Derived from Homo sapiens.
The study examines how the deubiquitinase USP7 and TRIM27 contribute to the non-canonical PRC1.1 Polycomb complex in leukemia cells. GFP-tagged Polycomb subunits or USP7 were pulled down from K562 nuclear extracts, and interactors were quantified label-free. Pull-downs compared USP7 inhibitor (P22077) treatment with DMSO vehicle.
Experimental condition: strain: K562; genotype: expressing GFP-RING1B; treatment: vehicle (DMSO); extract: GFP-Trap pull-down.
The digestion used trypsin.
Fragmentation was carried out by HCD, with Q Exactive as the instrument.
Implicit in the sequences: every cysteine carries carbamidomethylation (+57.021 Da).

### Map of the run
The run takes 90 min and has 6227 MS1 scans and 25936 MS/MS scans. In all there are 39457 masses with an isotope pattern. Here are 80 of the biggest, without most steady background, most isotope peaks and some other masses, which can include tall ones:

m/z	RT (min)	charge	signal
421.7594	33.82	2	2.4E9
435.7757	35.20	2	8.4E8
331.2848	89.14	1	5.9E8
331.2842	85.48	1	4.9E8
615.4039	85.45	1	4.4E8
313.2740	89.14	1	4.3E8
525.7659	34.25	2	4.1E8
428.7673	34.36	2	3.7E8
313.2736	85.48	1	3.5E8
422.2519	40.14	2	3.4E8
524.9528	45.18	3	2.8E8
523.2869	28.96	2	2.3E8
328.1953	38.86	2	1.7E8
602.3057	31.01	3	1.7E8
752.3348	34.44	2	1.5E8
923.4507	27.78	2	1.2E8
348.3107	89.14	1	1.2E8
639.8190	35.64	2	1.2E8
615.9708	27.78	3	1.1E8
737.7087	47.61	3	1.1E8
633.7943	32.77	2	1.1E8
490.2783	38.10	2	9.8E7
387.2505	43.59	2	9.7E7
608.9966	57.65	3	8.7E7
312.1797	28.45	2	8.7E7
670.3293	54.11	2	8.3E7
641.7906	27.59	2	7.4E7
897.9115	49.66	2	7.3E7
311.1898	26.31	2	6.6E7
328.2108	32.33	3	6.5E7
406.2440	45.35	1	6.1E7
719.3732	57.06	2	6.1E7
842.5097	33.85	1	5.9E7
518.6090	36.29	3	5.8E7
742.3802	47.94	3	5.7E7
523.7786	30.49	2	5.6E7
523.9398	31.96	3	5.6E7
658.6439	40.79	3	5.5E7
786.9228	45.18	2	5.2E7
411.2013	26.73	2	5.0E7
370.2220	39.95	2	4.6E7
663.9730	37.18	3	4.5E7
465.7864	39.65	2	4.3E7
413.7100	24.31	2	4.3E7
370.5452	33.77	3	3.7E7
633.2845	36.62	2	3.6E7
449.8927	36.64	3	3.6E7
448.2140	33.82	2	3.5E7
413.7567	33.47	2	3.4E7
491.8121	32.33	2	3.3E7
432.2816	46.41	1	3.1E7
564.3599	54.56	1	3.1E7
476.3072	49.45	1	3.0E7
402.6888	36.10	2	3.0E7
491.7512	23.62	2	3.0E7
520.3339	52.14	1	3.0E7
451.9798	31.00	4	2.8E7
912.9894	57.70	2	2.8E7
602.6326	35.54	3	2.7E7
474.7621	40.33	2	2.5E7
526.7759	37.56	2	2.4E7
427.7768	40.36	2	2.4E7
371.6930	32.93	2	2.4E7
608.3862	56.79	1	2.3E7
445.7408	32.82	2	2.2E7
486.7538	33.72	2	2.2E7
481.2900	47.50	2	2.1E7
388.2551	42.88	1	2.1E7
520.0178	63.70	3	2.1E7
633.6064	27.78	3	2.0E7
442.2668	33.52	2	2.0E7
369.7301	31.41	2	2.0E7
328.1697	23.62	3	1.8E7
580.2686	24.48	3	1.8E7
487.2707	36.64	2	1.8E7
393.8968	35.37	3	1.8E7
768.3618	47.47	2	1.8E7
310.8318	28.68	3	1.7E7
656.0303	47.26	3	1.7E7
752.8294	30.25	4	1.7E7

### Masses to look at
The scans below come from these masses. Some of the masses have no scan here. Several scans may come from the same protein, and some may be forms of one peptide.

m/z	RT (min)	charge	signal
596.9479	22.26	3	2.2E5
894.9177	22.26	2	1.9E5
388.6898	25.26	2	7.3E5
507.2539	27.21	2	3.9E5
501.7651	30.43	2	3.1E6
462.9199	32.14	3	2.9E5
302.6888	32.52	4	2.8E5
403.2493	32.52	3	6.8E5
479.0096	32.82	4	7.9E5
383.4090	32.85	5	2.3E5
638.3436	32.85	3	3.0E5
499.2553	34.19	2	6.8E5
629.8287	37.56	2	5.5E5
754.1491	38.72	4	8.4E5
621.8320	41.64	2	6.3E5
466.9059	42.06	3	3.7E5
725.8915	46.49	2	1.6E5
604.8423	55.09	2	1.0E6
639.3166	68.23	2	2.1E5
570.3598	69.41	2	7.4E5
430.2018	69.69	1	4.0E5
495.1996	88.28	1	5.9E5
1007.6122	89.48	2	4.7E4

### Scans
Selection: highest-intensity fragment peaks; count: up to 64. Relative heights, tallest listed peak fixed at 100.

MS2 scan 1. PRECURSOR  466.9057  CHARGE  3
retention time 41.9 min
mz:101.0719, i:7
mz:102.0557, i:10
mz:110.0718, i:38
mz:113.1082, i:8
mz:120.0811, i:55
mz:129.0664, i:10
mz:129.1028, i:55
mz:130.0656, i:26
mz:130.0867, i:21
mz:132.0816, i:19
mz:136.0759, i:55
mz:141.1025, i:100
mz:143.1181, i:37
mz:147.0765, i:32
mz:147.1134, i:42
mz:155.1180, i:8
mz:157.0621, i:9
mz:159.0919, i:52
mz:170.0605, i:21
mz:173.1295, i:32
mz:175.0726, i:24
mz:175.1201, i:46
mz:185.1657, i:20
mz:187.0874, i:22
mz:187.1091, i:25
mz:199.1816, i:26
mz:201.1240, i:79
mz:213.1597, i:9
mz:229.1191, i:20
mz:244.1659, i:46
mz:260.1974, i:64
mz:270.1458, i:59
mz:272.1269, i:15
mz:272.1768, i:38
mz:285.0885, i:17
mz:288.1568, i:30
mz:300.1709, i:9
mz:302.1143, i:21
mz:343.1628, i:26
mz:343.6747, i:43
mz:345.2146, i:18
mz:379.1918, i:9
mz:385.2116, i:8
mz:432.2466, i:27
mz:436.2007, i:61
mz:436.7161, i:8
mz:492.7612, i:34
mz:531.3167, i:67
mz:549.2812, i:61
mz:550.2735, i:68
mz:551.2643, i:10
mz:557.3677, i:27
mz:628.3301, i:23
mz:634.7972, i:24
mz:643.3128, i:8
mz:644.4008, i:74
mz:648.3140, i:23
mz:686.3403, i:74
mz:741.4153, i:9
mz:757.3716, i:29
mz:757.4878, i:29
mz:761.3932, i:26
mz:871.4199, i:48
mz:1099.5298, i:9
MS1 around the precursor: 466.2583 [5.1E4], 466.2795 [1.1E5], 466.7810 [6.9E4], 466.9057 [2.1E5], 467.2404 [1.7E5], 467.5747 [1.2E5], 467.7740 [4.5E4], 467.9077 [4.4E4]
Rank 1: LWDINAHITCR
Confidence in the match: secure, 99%
Source protein: Polycomb group RING finger protein 3 (PCGF3, Q3KNV8)
Interpreted peaks: 110.07 [imm(H)]; 159.09 [imm(W)]; 175.12 [y1]; 272.18 [a2]; 300.17 [b2]; 343.16 [int. DIN]; 343.67 [y5^2+]; 379.19 [y6^2+]; 436.20 [y3]; 492.76 [y8^2+]; 549.28 [y4]; 550.27 [y9^2+]; 634.80 [y10-17^2+]; 643.31 [y10^2+]; 686.34 [y5]; 757.37 [y6]; 871.42 [y7]; 1099.53 [y9]

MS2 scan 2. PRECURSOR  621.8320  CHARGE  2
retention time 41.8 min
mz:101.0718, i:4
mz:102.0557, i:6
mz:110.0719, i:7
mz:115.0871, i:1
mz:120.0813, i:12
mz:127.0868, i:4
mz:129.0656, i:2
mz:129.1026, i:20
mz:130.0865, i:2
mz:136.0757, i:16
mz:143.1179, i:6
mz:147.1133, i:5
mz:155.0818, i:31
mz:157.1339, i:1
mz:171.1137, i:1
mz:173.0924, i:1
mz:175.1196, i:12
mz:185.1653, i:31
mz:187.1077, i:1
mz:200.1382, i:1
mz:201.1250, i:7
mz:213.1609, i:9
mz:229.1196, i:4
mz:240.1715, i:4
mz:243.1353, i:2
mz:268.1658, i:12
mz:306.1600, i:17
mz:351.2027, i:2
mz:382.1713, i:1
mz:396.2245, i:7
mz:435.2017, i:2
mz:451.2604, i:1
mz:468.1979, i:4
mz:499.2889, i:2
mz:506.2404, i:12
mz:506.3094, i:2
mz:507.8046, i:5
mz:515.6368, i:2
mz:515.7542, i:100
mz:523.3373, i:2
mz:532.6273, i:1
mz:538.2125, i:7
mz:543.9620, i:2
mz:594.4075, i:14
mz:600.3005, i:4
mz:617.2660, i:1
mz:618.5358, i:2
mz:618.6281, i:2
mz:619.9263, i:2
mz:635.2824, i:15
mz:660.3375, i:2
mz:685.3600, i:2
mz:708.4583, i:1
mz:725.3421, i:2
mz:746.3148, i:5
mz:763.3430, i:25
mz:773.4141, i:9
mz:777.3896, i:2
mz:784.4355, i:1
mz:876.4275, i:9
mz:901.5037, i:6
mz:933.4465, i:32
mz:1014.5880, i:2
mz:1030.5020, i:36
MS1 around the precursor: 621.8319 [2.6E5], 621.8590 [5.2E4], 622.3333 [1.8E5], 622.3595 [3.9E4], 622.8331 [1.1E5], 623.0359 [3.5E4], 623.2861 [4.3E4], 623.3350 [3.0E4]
Rank 1: LVPGLQEAEMR
Confidence in the match: secure, 99%
Source protein: Polycomb group RING finger protein 3 (PCGF3, Q3KNV8)
Interpreted peaks: 101.07 [imm(Q)]; 102.06 [imm(E)]; 127.09 [int. PG-28]; 143.12 [int. GL-28]; 155.08 [int. PG]; 171.11 [int. GL]; 175.12 [y1]; 185.17 [a2]; 213.16 [b2]; 268.17 [int. PGL]; 306.16 [y2]; 382.17 [y6^2+]; 396.22 [int. PGLQ]; 435.20 [y3]; 506.24 [y4]; 515.75 [y9^2+]; 635.28 [y5]; 746.31 [y6-17]; 763.34 [y6]; 876.43 [y7]; 933.45 [y8]; 1030.50 [y9]

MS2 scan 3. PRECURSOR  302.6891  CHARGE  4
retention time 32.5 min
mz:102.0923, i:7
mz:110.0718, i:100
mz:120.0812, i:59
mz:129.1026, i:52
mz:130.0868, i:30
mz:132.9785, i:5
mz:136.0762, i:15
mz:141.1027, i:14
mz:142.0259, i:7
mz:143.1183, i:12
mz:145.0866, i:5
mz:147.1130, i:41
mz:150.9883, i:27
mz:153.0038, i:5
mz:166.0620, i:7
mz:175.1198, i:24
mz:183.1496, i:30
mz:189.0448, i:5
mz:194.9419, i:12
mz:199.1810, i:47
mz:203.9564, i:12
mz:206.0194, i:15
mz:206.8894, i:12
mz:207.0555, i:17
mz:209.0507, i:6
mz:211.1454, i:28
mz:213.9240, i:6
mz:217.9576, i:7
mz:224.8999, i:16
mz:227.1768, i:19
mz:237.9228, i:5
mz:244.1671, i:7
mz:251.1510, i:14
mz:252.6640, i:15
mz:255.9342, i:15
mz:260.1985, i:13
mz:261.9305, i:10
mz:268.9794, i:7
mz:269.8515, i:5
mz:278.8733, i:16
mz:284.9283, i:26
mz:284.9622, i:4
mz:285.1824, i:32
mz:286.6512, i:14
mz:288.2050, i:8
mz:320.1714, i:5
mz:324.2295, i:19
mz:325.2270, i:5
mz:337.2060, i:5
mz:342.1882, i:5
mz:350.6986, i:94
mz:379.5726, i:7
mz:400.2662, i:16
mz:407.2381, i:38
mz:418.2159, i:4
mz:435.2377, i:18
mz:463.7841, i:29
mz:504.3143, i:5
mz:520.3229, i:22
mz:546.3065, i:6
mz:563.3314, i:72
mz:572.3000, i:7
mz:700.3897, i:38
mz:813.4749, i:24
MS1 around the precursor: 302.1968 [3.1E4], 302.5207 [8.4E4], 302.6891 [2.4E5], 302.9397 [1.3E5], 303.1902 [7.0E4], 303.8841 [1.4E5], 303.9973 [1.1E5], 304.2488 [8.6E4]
Rank 1: APLLLHYRPK
Confidence in the match: secure, 99%
Source protein: Polycomb group RING finger protein 3 (PCGF3, Q3KNV8)
Interpreted peaks: 110.07 [imm(H)]; 129.10 [y1-18]; 130.09 [y1-17]; 136.08 [imm(Y)]; 141.10 [a2]; 147.11 [y1]; 183.15 [int. PL-28]; 199.18 [int. LL-28]; 211.15 [int. PL]; 227.18 [int. LL]; 244.17 [y2]; 251.15 [int. LH]; 284.93 [y9^4+]; 285.18 [y9^4+ 13C]; 320.17 [int. YR]; 324.23 [int. PLL]; 342.19 [y5-17^2+]; 350.70 [y5^2+]; 379.57 [y9^3+]; 400.27 [y3]; 407.24 [y6^2+]; 463.78 [y7^2+]; 520.32 [y8^2+]; 546.31 [y4-17]; 563.33 [y4]; 700.39 [y5]; 813.47 [y6]

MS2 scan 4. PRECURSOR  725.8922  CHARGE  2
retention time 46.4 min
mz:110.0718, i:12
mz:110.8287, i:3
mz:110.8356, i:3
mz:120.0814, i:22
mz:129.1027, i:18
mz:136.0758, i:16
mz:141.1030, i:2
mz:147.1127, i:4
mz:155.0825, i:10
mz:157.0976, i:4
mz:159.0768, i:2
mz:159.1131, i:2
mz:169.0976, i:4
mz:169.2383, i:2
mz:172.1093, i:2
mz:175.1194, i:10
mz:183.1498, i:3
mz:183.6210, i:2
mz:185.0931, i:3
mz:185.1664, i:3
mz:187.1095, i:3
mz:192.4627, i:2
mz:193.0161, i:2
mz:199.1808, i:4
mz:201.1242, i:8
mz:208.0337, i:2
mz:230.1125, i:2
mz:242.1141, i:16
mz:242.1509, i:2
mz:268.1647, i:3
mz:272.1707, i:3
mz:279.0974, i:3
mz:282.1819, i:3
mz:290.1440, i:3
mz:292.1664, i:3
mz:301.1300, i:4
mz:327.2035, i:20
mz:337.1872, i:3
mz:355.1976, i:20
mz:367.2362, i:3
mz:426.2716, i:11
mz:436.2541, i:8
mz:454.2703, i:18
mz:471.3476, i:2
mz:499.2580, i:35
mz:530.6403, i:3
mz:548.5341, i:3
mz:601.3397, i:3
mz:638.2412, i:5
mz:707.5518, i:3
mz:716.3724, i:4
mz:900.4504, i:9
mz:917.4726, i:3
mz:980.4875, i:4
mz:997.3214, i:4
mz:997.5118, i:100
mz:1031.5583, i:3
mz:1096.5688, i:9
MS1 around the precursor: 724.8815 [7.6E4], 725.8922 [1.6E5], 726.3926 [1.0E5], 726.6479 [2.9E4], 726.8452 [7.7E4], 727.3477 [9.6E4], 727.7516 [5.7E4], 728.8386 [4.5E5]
Rank 1: SPGLVPPSPEFAPR
Confidence in the match: secure, 99%
Source protein: Zinc finger protein 768 (ZNF768, Q9H5H4)
Interpreted peaks: 120.08 [imm(F)]; 141.10 [int. AP-28]; 155.08 [int. PG]; 157.10 [a2]; 169.10 [int. AP]; 175.12 [y1]; 185.09 [b2]; 242.11 [b3]; 268.16 [int. PGL]; 272.17 [y2]; 327.20 [a4]; 337.19 [b4-18]; 355.20 [b4]; 367.24 [int. PGLV]; 426.27 [a5]; 436.25 [b5-18]; 454.27 [b5]; 499.26 [y9^2+]; 716.37 [y6]; 900.45 [y8]; 980.49 [y9-17]; 997.51 [y9]; 1096.57 [y10]

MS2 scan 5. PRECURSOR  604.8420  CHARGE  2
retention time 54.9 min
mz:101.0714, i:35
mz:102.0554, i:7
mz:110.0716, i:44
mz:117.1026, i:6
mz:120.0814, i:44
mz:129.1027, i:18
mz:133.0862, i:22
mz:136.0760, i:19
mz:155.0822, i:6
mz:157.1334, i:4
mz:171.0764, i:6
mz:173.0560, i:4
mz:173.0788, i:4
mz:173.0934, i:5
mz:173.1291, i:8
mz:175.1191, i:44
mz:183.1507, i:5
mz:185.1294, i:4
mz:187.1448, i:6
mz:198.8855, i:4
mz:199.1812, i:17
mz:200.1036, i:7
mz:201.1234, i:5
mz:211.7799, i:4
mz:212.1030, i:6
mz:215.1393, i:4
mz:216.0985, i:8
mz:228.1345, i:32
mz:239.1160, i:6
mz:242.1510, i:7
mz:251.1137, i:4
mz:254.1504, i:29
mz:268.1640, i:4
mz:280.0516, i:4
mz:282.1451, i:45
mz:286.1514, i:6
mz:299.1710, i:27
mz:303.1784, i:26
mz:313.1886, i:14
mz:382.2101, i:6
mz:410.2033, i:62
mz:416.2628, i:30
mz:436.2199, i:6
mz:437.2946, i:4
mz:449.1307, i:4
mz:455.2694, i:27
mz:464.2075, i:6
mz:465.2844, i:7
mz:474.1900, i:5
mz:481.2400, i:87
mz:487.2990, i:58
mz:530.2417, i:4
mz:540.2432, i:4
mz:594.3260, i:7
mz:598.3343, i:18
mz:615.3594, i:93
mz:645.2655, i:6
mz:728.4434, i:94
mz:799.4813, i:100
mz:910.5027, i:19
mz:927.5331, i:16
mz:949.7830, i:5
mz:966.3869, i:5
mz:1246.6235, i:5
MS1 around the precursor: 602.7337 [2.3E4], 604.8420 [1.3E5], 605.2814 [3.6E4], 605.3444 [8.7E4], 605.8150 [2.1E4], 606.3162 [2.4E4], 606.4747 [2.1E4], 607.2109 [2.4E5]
Rank 1: [Gln->pyro-Glu]-QAVQALQALQR
Confidence in the match: secure, 99%
Source protein: Polyhomeotic-like protein 1 (PHC1, P78364)
Interpreted peaks: 101.07 [imm(Q)]; 155.08 [a2]; 157.13 [int. AL-28]; 175.12 [y1]; 185.13 [int. AL]; 200.10 [int. QA]; 228.13 [int. VQ]; 242.15 [int. LQ]; 254.15 [a3]; 282.15 [b3]; 286.15 [y2-17]; 299.17 [int. AVQ]; 303.18 [y2]; 313.19 [int. QAL]; 382.21 [a4]; 410.20 [b4]; 416.26 [y3]; 481.24 [b5]; 487.30 [y4]; 594.33 [b6]; 598.33 [y5-17]; 615.36 [y5]; 728.44 [y6]; 799.48 [y7]; 927.53 [y8]

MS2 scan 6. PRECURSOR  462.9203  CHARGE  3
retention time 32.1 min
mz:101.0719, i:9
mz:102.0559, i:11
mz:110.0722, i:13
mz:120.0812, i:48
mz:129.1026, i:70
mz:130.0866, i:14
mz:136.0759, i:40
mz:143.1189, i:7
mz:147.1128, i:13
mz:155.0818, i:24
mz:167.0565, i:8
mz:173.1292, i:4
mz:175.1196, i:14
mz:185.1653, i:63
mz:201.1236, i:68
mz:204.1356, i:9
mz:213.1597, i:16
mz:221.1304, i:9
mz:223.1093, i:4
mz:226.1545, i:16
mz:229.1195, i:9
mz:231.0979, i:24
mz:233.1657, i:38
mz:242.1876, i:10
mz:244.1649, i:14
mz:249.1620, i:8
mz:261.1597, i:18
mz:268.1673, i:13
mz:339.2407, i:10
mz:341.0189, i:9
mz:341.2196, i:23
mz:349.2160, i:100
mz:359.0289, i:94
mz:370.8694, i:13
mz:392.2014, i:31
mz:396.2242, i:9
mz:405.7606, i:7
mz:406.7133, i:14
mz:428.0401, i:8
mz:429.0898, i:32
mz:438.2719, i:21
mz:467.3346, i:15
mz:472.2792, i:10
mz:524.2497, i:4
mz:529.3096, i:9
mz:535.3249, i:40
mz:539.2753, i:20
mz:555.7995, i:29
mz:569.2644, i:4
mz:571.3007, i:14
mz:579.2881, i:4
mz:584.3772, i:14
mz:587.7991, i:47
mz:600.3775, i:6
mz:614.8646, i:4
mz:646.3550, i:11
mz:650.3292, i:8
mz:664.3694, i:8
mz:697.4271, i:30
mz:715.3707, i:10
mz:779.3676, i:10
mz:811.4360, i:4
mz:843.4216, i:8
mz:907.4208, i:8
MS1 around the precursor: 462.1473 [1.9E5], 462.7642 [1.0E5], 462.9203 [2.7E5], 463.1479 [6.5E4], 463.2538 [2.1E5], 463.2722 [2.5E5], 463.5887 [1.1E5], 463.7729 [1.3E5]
Compared with scan 2, this peptide measures about 144.09 Da heavier. The peaks in common include that scan's b2. Shifted by that mass, divided by the ion's charge: that scan's y3 to 579.29 (y4 here), y4 to 650.33 (y5 here), y5 to 779.37 (y6 here), y6 to 907.42 (y7 here), y9^2+ to 587.80 (y10^2+ here).
Rank 1: LVPGLQEAEM[Oxidation]RK
Confidence in the match: secure, 99%
Source protein: Polycomb group RING finger protein 3 (PCGF3, Q3KNV8)
Interpreted peaks: 101.07 [imm(Q)]; 102.06 [imm(E)]; 129.10 [y1-18]; 130.09 [y1-17]; 147.11 [y1]; 185.17 [a2]; 213.16 [b2]; 392.20 [y10^3+]; 539.28 [y9^2+]; 555.80 [y10-64^2+]; 579.29 [y4]; 587.80 [y10^2+]; 650.33 [y5]; 715.37 [y6-64]; 779.37 [y6]; 907.42 [y7]

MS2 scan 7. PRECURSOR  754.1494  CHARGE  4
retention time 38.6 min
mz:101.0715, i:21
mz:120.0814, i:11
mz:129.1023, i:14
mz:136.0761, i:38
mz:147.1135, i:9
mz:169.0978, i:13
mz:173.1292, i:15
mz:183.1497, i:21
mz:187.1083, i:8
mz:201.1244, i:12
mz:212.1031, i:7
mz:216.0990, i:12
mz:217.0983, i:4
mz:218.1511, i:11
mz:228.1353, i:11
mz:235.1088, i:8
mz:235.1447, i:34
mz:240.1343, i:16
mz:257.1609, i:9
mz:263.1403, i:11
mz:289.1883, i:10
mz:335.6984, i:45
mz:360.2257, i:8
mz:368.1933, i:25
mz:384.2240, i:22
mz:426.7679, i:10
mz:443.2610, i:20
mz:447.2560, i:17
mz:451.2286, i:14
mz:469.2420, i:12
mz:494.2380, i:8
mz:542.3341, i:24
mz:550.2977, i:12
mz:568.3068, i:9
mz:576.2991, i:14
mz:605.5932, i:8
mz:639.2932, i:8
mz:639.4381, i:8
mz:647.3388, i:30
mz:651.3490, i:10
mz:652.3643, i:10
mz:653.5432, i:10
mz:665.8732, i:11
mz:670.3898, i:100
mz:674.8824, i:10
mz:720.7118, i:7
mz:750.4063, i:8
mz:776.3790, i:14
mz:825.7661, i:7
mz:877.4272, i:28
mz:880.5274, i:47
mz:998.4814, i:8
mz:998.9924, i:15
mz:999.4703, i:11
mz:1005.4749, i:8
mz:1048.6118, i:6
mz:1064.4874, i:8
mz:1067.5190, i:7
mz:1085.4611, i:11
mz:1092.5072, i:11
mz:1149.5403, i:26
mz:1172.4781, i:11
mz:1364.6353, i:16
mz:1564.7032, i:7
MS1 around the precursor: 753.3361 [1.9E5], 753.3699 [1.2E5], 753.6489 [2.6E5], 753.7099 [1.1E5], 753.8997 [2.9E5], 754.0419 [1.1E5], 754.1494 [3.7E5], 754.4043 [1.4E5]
Rank 1: KGTGVVQPLPAAQTVTVSQGSQTEAESAAAK isolated at M+2
Confidence in the match: secure, 99%
Source protein: Polyhomeotic-like protein 1 (PHC1, P78364)
Interpreted peaks: 101.07 [imm(Q)]; 129.10 [y1-18]; 147.11 [y1]; 169.10 [b2-17]; 187.11 [int. VS]; 201.12 [y2-17]; 216.10 [int. SQ]; 218.15 [y2]; 228.14 [int. VQ]; 240.13 [int. PAA]; 289.19 [y3]; 335.70 [b7^2+]; 360.23 [y4]; 368.19 [int. PAAQ]; 384.22 [b8^2+]; 443.26 [b5]; 447.26 [y5]; 469.24 [int. PAAQT]; 494.24 [y10-18^2+]; 542.33 [b6]; 568.31 [int. PAAQTV]; 576.30 [y6]; 639.29 [y13^2+]; 647.34 [y7]; 665.87 [b14-18^2+]; 670.39 [b7]; 674.88 [b14^2+]; 750.41 [b8-17]; 776.38 [y8]; 877.43 [y9]; 880.53 [b9]; 1005.47 [y10]; 1048.61 [b11]; 1092.51 [y11]; 1149.54 [y12]; 1364.64 [y14]

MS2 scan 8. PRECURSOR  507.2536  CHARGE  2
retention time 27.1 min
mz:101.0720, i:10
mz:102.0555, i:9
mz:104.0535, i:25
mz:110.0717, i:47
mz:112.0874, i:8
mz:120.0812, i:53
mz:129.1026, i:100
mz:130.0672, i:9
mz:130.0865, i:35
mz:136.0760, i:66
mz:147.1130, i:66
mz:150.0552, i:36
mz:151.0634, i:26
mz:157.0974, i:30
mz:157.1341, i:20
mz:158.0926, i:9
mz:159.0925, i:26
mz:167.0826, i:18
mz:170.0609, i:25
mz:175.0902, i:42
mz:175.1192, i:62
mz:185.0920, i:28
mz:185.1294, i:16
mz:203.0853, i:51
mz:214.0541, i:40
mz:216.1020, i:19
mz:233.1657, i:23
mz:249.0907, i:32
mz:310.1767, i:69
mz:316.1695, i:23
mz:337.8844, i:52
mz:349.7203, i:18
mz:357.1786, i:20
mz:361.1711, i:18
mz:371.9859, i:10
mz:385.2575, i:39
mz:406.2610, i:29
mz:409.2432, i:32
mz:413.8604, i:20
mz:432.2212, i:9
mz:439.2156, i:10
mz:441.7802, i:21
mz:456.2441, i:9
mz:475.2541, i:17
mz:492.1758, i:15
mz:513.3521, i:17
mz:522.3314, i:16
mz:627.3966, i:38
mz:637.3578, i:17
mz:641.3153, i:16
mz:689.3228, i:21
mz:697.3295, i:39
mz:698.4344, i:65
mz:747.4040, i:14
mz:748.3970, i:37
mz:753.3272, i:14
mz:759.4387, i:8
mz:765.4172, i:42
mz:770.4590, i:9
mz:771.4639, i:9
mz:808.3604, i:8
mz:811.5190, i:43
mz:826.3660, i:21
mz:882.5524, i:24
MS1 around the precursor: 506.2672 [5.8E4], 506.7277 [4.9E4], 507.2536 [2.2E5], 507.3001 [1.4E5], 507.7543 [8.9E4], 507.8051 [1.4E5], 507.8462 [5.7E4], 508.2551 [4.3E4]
Rank 1: TM[Oxidation]QDIVYK
Confidence in the match: secure, 99%
Source protein: Polycomb group RING finger protein 3 (PCGF3, Q3KNV8)
Interpreted peaks: 101.07 [imm(Q)]; 104.05 [imm(M)]; 129.10 [y1-18]; 130.09 [y1-17]; 136.08 [imm(Y)]; 147.11 [y1]; 185.09 [b2-64]; 249.09 [b2]; 310.18 [y2]; 357.18 [int. QDI]; 409.24 [y3]; 456.24 [int. QDIV]; 475.25 [p-64^2+]; 492.18 [b4]; 522.33 [y4]; 637.36 [y5]; 747.40 [y6-18]; 748.40 [y6-17]; 765.42 [y6]
Likely co-fragmented peptide: MALANKPLR, 2+, precursor 507.30. Ions: 175.12 [y1]; 203.09 [b2]; 316.17 [b3]; 385.26 [y3]; 513.35 [y4]; 627.40 [y5]; 698.43 [y6]; 811.52 [y7]; 882.55 [y8]

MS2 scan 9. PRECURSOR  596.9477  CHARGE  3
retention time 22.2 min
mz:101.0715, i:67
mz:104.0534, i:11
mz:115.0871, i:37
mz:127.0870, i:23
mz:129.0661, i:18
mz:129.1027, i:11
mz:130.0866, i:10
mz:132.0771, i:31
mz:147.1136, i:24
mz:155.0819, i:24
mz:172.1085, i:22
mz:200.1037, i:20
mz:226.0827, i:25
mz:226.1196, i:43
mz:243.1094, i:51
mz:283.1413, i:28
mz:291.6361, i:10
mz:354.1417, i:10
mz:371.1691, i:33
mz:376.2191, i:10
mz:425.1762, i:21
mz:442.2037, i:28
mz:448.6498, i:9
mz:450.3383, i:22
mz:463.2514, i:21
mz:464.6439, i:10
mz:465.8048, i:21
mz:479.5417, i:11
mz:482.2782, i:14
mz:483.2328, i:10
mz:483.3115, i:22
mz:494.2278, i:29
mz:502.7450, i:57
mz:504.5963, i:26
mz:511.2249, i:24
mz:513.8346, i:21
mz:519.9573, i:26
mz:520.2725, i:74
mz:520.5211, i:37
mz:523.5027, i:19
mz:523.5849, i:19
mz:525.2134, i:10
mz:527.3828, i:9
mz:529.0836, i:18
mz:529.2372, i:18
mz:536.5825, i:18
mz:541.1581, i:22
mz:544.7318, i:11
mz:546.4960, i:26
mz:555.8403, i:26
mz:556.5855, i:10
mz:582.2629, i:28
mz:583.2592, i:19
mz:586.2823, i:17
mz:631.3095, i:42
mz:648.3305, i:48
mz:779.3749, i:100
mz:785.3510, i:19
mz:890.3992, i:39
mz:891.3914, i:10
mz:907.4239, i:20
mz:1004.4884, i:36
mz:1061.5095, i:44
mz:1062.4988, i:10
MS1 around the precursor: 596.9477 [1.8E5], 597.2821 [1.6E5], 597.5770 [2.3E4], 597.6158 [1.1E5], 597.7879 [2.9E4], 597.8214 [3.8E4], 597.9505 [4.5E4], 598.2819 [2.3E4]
Rank 1: NQQASAQGPQMQGSTQK
Confidence in the match: secure, 99%
Source protein: Polyhomeotic-like protein 1 (PHC1, P78364)
Interpreted peaks: 101.07 [imm(Q)]; 104.05 [imm(M)]; 127.09 [int. GP-28]; 129.10 [y1-18]; 130.09 [y1-17]; 147.11 [y1]; 155.08 [int. GP]; 172.11 [int. QA-28]; 200.10 [int. QA]; 226.08 [b2-17]; 226.12 [int. PQ]; 243.11 [b2]; 283.14 [int. QGP]; 354.14 [b3-17]; 371.17 [b3]; 376.22 [y3]; 425.18 [b4-17]; 442.20 [b4]; 463.25 [y4]; 494.23 [y9-17^2+]; 502.75 [y9^2+]; 511.22 [b5-18]; 520.27 [y5]; 529.24 [b5]; 582.26 [b6-18]; 586.28 [y11-18^2+]; 631.31 [y6-17]; 648.33 [y6]; 779.37 [y7]; 785.35 [b8]; 890.40 [y8-17]; 907.42 [y8]; 1004.49 [y9]; 1061.51 [y10]

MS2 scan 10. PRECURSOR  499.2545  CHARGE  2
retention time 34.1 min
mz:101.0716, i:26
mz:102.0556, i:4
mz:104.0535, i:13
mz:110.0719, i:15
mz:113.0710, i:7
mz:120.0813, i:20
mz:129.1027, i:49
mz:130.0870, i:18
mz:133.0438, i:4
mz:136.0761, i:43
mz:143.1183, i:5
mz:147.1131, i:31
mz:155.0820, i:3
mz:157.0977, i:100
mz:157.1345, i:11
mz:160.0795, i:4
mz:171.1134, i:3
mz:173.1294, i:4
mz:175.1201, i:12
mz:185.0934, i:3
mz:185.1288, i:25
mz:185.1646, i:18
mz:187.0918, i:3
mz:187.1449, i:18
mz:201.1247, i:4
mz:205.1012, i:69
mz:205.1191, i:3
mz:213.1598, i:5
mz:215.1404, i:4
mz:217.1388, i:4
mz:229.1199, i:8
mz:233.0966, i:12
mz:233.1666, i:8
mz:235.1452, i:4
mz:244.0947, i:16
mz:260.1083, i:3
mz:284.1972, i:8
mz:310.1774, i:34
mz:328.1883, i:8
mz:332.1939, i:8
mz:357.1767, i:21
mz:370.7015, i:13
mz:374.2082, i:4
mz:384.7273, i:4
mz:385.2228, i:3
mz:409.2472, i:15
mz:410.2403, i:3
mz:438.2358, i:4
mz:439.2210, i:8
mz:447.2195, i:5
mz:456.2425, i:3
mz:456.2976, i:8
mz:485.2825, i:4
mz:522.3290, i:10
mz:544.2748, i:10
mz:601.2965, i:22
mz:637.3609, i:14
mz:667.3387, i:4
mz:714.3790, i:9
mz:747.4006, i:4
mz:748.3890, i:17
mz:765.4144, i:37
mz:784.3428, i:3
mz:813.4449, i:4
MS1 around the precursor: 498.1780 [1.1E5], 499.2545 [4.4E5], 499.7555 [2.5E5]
Compared with scan 8, the neutral mass is about 16.00 Da lighter. Recurring here: scan 8's y1, y2, y3, y4, y5 and y6. Moved by the same mass: scan 8's b2 to 233.10.
Rank 1: TMQDIVYK
Confidence in the match: secure, 99%
Source protein: Polycomb group RING finger protein 3 (PCGF3, Q3KNV8)
Interpreted peaks: 101.07 [imm(Q)]; 104.05 [imm(M)]; 129.10 [y1-18]; 130.09 [y1-17]; 136.08 [imm(Y)]; 147.11 [y1]; 205.10 [a2]; 233.10 [b2]; 310.18 [y2]; 328.19 [int. DIV]; 357.18 [int. QDI]; 374.21 [y6-18^2+]; 409.25 [y3]; 522.33 [y4]; 637.36 [y5]; 747.40 [y6-18]; 748.39 [y6-17]; 765.41 [y6]

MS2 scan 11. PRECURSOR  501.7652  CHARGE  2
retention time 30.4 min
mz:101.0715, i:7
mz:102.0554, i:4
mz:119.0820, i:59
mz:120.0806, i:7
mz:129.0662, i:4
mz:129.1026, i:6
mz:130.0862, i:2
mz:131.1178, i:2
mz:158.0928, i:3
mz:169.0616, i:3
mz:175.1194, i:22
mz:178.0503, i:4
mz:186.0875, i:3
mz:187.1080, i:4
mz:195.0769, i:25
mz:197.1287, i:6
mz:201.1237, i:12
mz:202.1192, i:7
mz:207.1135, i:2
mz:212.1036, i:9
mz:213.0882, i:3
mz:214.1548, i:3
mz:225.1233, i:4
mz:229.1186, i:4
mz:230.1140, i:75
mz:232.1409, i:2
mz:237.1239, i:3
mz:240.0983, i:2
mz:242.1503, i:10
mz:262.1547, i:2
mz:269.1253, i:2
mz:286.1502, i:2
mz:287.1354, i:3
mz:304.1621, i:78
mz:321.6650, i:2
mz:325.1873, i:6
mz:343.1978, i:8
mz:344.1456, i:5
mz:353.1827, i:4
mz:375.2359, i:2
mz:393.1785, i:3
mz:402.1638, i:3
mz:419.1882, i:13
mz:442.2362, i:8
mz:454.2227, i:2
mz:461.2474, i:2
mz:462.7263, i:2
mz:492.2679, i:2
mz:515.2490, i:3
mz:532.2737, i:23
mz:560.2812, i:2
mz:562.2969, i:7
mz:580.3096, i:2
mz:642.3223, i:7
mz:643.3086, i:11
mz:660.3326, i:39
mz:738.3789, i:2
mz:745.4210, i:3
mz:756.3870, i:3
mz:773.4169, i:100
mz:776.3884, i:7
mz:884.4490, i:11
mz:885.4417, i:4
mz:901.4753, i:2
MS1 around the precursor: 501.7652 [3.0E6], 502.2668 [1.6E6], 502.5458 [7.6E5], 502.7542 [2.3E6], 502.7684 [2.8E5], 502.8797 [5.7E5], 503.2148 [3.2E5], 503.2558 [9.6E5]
Rank 1: TQLQLDER
Confidence in the match: secure, 99%
Source protein: Tricarboxylate transport protein, mitochondrial (SLC25A1, P53007)
Interpreted peaks: 101.07 [imm(Q)]; 102.06 [imm(E)]; 158.09 [y1-17]; 175.12 [y1]; 201.12 [int. LD-28]; 202.12 [a2]; 212.10 [b2-18]; 213.09 [b2-17]; 214.15 [int. QL-28]; 229.12 [int. LD]; 230.11 [b2]; 242.15 [int. QL]; 286.15 [y2-18]; 287.14 [y2-17]; 304.16 [y2]; 321.67 [y5-18^2+]; 325.19 [b3-18]; 343.20 [b3]; 402.16 [y3-17]; 419.19 [y3]; 442.24 [y7-18^2+]; 515.25 [y4-17]; 532.27 [y4]; 642.32 [y5-18]; 643.31 [y5-17]; 660.33 [y5]; 756.39 [y6-17]; 773.42 [y6]; 884.45 [y7-17]; 901.48 [y7]

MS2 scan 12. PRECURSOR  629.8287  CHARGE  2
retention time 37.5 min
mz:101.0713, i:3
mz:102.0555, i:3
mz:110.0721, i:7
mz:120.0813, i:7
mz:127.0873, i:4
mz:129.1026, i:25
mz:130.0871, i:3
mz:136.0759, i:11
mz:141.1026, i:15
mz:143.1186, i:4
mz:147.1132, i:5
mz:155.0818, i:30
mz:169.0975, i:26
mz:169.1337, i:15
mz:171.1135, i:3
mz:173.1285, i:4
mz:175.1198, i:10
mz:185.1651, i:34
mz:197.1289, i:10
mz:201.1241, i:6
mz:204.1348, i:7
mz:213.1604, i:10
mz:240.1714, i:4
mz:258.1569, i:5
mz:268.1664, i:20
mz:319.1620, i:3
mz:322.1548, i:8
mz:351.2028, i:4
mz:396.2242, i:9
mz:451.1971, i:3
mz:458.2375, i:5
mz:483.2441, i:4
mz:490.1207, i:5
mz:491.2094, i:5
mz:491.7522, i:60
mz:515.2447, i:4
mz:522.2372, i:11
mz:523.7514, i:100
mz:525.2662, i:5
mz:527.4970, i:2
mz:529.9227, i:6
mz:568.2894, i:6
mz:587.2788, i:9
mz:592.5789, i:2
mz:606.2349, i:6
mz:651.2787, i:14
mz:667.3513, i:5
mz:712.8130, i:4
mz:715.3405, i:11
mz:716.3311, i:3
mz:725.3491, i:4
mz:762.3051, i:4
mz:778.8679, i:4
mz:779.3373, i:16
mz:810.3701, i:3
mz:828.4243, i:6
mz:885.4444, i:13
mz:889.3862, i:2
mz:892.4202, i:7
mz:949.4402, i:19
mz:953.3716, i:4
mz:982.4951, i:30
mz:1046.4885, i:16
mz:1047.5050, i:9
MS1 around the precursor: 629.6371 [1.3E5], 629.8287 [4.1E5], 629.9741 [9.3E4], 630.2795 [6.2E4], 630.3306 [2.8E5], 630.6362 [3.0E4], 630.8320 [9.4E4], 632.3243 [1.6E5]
Compared with scan 2, this peptide measures about 15.99 Da heavier. Recurring here: scan 2's b2 and y1. Shifted by that mass: scan 2's y2 to 322.15, y3 to 451.20, y4 to 522.24, y5 to 651.28, y6 to 779.34.
Rank 1: LVPGLQEAEM[Oxidation]R
Confidence in the match: secure, 99%
Source protein: Polycomb group RING finger protein 3 (PCGF3, Q3KNV8)
Interpreted peaks: 101.07 [imm(Q)]; 102.06 [imm(E)]; 175.12 [y1]; 185.17 [a2]; 213.16 [b2]; 258.16 [y2-64]; 268.17 [int. PGL]; 322.15 [y2]; 396.22 [int. PGLQ]; 451.20 [y3]; 458.24 [y4-64]; 491.75 [y9-64^2+]; 522.24 [y4]; 523.75 [y9^2+]; 525.27 [int. PGLQE]; 587.28 [y5-64]; 651.28 [y5]; 715.34 [y6-64]; 762.31 [y6-17]; 779.34 [y6]; 828.42 [y7-64]; 885.44 [y8-64]; 892.42 [y7]; 949.44 [y8]; 982.50 [y9-64]; 1046.49 [y9]

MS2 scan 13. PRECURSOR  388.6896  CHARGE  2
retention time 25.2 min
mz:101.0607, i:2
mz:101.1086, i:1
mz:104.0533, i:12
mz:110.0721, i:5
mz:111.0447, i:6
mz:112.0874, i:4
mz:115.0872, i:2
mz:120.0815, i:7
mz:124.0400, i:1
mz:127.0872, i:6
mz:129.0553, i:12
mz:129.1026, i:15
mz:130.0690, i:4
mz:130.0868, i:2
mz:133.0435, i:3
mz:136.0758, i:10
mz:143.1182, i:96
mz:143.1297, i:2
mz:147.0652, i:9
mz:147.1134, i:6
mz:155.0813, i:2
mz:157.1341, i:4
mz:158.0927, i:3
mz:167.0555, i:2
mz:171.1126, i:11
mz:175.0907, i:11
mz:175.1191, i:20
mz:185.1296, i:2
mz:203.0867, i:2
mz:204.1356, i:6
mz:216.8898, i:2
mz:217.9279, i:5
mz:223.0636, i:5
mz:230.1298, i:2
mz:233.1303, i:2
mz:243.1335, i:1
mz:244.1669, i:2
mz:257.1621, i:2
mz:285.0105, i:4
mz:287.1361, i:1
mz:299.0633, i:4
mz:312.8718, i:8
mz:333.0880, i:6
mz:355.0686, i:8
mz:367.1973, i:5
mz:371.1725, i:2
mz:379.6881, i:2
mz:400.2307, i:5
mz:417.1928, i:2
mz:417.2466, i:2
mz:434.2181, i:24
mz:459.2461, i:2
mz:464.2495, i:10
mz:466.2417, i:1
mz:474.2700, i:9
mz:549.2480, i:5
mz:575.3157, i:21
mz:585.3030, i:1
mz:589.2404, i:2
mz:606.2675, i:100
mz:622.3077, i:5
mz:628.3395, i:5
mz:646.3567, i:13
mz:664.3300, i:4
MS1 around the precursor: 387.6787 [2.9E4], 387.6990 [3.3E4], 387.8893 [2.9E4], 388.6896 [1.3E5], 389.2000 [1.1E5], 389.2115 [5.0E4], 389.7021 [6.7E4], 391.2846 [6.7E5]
Rank 1: GIGDCVR
Confidence in the match: favoured, 70%
Source protein: Tricarboxylate transport protein, mitochondrial (SLC25A1, P53007), if the peptide is right
Interpreted peaks: 112.09 [imm(R-17)]; 133.04 [imm(C(cam))]; 143.12 [a2]; 158.09 [y1-17]; 171.11 [b2]; 175.12 [y1]; 257.16 [y2-17]; 333.09 [int. GDC]; 379.69 [p-18^2+]; 417.19 [y3-17]; 434.22 [y3]; 549.25 [y4]; 589.24 [y5-17]; 606.27 [y5]

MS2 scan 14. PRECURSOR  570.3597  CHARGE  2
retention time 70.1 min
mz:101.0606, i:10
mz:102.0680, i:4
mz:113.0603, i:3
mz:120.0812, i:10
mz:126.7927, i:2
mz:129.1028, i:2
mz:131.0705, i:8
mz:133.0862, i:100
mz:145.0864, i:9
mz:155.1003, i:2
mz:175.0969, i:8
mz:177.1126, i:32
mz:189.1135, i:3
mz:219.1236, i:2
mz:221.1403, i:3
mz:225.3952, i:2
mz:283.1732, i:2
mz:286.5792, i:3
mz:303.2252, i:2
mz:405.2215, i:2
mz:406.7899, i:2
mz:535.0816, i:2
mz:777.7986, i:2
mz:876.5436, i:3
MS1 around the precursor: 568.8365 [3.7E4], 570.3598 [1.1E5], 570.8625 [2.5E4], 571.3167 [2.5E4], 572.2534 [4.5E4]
Rank 1: no confident match

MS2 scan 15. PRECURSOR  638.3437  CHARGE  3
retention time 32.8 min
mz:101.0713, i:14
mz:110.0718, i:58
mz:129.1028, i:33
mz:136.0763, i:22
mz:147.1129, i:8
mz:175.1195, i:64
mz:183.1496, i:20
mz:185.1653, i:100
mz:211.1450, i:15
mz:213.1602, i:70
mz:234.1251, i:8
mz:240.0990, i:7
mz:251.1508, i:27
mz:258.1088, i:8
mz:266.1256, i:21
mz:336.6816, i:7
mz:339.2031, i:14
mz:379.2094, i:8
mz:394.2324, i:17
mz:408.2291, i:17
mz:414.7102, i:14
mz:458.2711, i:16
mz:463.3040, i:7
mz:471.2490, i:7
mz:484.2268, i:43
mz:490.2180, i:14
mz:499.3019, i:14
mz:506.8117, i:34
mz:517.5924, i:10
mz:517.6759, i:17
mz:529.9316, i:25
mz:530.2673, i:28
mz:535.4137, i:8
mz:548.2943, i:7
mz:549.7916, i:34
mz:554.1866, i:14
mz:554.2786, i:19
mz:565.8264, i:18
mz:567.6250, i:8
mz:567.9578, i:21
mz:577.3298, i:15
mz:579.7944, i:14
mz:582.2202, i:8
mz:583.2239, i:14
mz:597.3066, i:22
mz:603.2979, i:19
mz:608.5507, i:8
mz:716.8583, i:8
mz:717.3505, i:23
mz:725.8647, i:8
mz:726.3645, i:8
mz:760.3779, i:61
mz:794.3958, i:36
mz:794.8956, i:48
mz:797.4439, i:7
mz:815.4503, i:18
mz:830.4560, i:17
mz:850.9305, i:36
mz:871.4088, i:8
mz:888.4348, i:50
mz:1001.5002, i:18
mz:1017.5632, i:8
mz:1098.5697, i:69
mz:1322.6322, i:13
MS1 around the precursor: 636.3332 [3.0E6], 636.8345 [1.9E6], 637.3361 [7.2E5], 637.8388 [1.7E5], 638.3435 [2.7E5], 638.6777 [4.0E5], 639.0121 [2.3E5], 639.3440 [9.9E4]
Rank 1: IVIHQSHPLQYIGHDR
Confidence in the match: secure, 99%
Source protein: Polycomb group RING finger protein 3 (PCGF3, Q3KNV8)
Interpreted peaks: 101.07 [imm(Q)]; 110.07 [imm(H)]; 136.08 [imm(Y)]; 175.12 [y1]; 183.15 [int. PL-28]; 185.17 [a2]; 211.15 [int. PL]; 213.16 [b2]; 251.15 [int. IH]; 266.13 [int. HQ]; 339.20 [int. PLQ]; 379.21 [int. IHQ]; 408.23 [b7^2+]; 463.30 [b4]; 484.23 [y4]; 490.22 [int. HQSH]; 529.93 [y13^3+]; 530.27 [y13^3+ 13C]; 549.79 [y9^2+]; 567.63 [y14^3+]; 577.33 [b10^2+]; 597.31 [y5]; 716.86 [y12-18^2+]; 717.35 [y12-17^2+]; 725.86 [y12^2+]; 726.36 [y12^2+ 13C]; 760.38 [y6]; 794.40 [y13^2+]; 794.90 [y13^2+ 13C]; 797.44 [b7-18]; 815.45 [b7]; 850.93 [y14^2+]; 871.41 [y7-17]; 888.43 [y7]; 1098.57 [y9]

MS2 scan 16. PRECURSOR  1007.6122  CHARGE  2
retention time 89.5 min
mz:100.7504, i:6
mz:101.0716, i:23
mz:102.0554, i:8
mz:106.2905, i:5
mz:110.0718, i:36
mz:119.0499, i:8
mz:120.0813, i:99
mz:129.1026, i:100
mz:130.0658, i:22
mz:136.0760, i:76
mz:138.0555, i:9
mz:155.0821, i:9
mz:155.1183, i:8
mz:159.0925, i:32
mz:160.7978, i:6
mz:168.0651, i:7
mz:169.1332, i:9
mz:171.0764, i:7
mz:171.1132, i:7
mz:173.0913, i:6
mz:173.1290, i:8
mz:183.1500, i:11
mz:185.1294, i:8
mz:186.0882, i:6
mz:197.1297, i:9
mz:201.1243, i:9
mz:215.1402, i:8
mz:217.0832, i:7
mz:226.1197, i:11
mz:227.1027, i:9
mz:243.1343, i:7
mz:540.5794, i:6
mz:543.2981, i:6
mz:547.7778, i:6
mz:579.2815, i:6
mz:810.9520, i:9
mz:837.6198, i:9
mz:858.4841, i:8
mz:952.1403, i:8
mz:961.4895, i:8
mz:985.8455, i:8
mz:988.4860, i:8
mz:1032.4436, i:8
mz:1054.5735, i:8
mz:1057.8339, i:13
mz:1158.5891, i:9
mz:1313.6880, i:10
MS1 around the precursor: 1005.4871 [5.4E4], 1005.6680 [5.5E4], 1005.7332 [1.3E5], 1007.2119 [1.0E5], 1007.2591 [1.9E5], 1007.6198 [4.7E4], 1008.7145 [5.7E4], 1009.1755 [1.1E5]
Rank 1: unknown

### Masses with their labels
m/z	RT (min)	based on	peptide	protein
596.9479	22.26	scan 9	NQQASAQGPQMQGSTQK	PHC1
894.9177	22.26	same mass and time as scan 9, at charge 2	NQQASAQGPQMQGSTQK	PHC1
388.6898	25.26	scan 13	GIGDCVR (uncertain)	SLC25A1, if the peptide is right
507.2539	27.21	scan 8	TM[Oxidation]QDIVYK	PCGF3
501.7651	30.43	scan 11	TQLQLDER	SLC25A1
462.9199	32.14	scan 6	LVPGLQEAEM[Oxidation]RK	PCGF3
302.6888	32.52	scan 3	APLLLHYRPK	PCGF3
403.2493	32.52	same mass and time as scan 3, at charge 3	APLLLHYRPK	PCGF3
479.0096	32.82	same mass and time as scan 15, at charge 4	IVIHQSHPLQYIGHDR	PCGF3
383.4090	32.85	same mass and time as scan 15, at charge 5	IVIHQSHPLQYIGHDR	PCGF3
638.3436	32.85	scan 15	IVIHQSHPLQYIGHDR	PCGF3
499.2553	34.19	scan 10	TMQDIVYK	PCGF3
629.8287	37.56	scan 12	LVPGLQEAEM[Oxidation]R	PCGF3
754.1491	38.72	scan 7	KGTGVVQPLPAAQTVTVSQGSQTEAESAAAK isolated at M+2	PHC1
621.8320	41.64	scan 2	LVPGLQEAEMR	PCGF3
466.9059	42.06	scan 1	LWDINAHITCR	PCGF3
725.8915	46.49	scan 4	SPGLVPPSPEFAPR	ZNF768
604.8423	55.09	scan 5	[Gln->pyro-Glu]-QAVQALQALQR	PHC1
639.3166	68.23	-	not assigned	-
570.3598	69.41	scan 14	not assigned	-
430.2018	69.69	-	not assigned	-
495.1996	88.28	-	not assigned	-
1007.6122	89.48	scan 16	not assigned	-

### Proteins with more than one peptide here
- Scans 1, 2, 3, 6, 8, 10, 12 and 15: 6 peptides of Polycomb group RING finger protein 3 (PCGF3, Q3KNV8). These scans cover residues 8-18, 57-92 and 229-238 of its 242 residues.
- Scans 5, 7 and 9: 3 peptides of Polyhomeotic-like protein 1 (PHC1, P78364). These scans cover residues 35-45, 212-228 and 307-337 of its 1004 residues.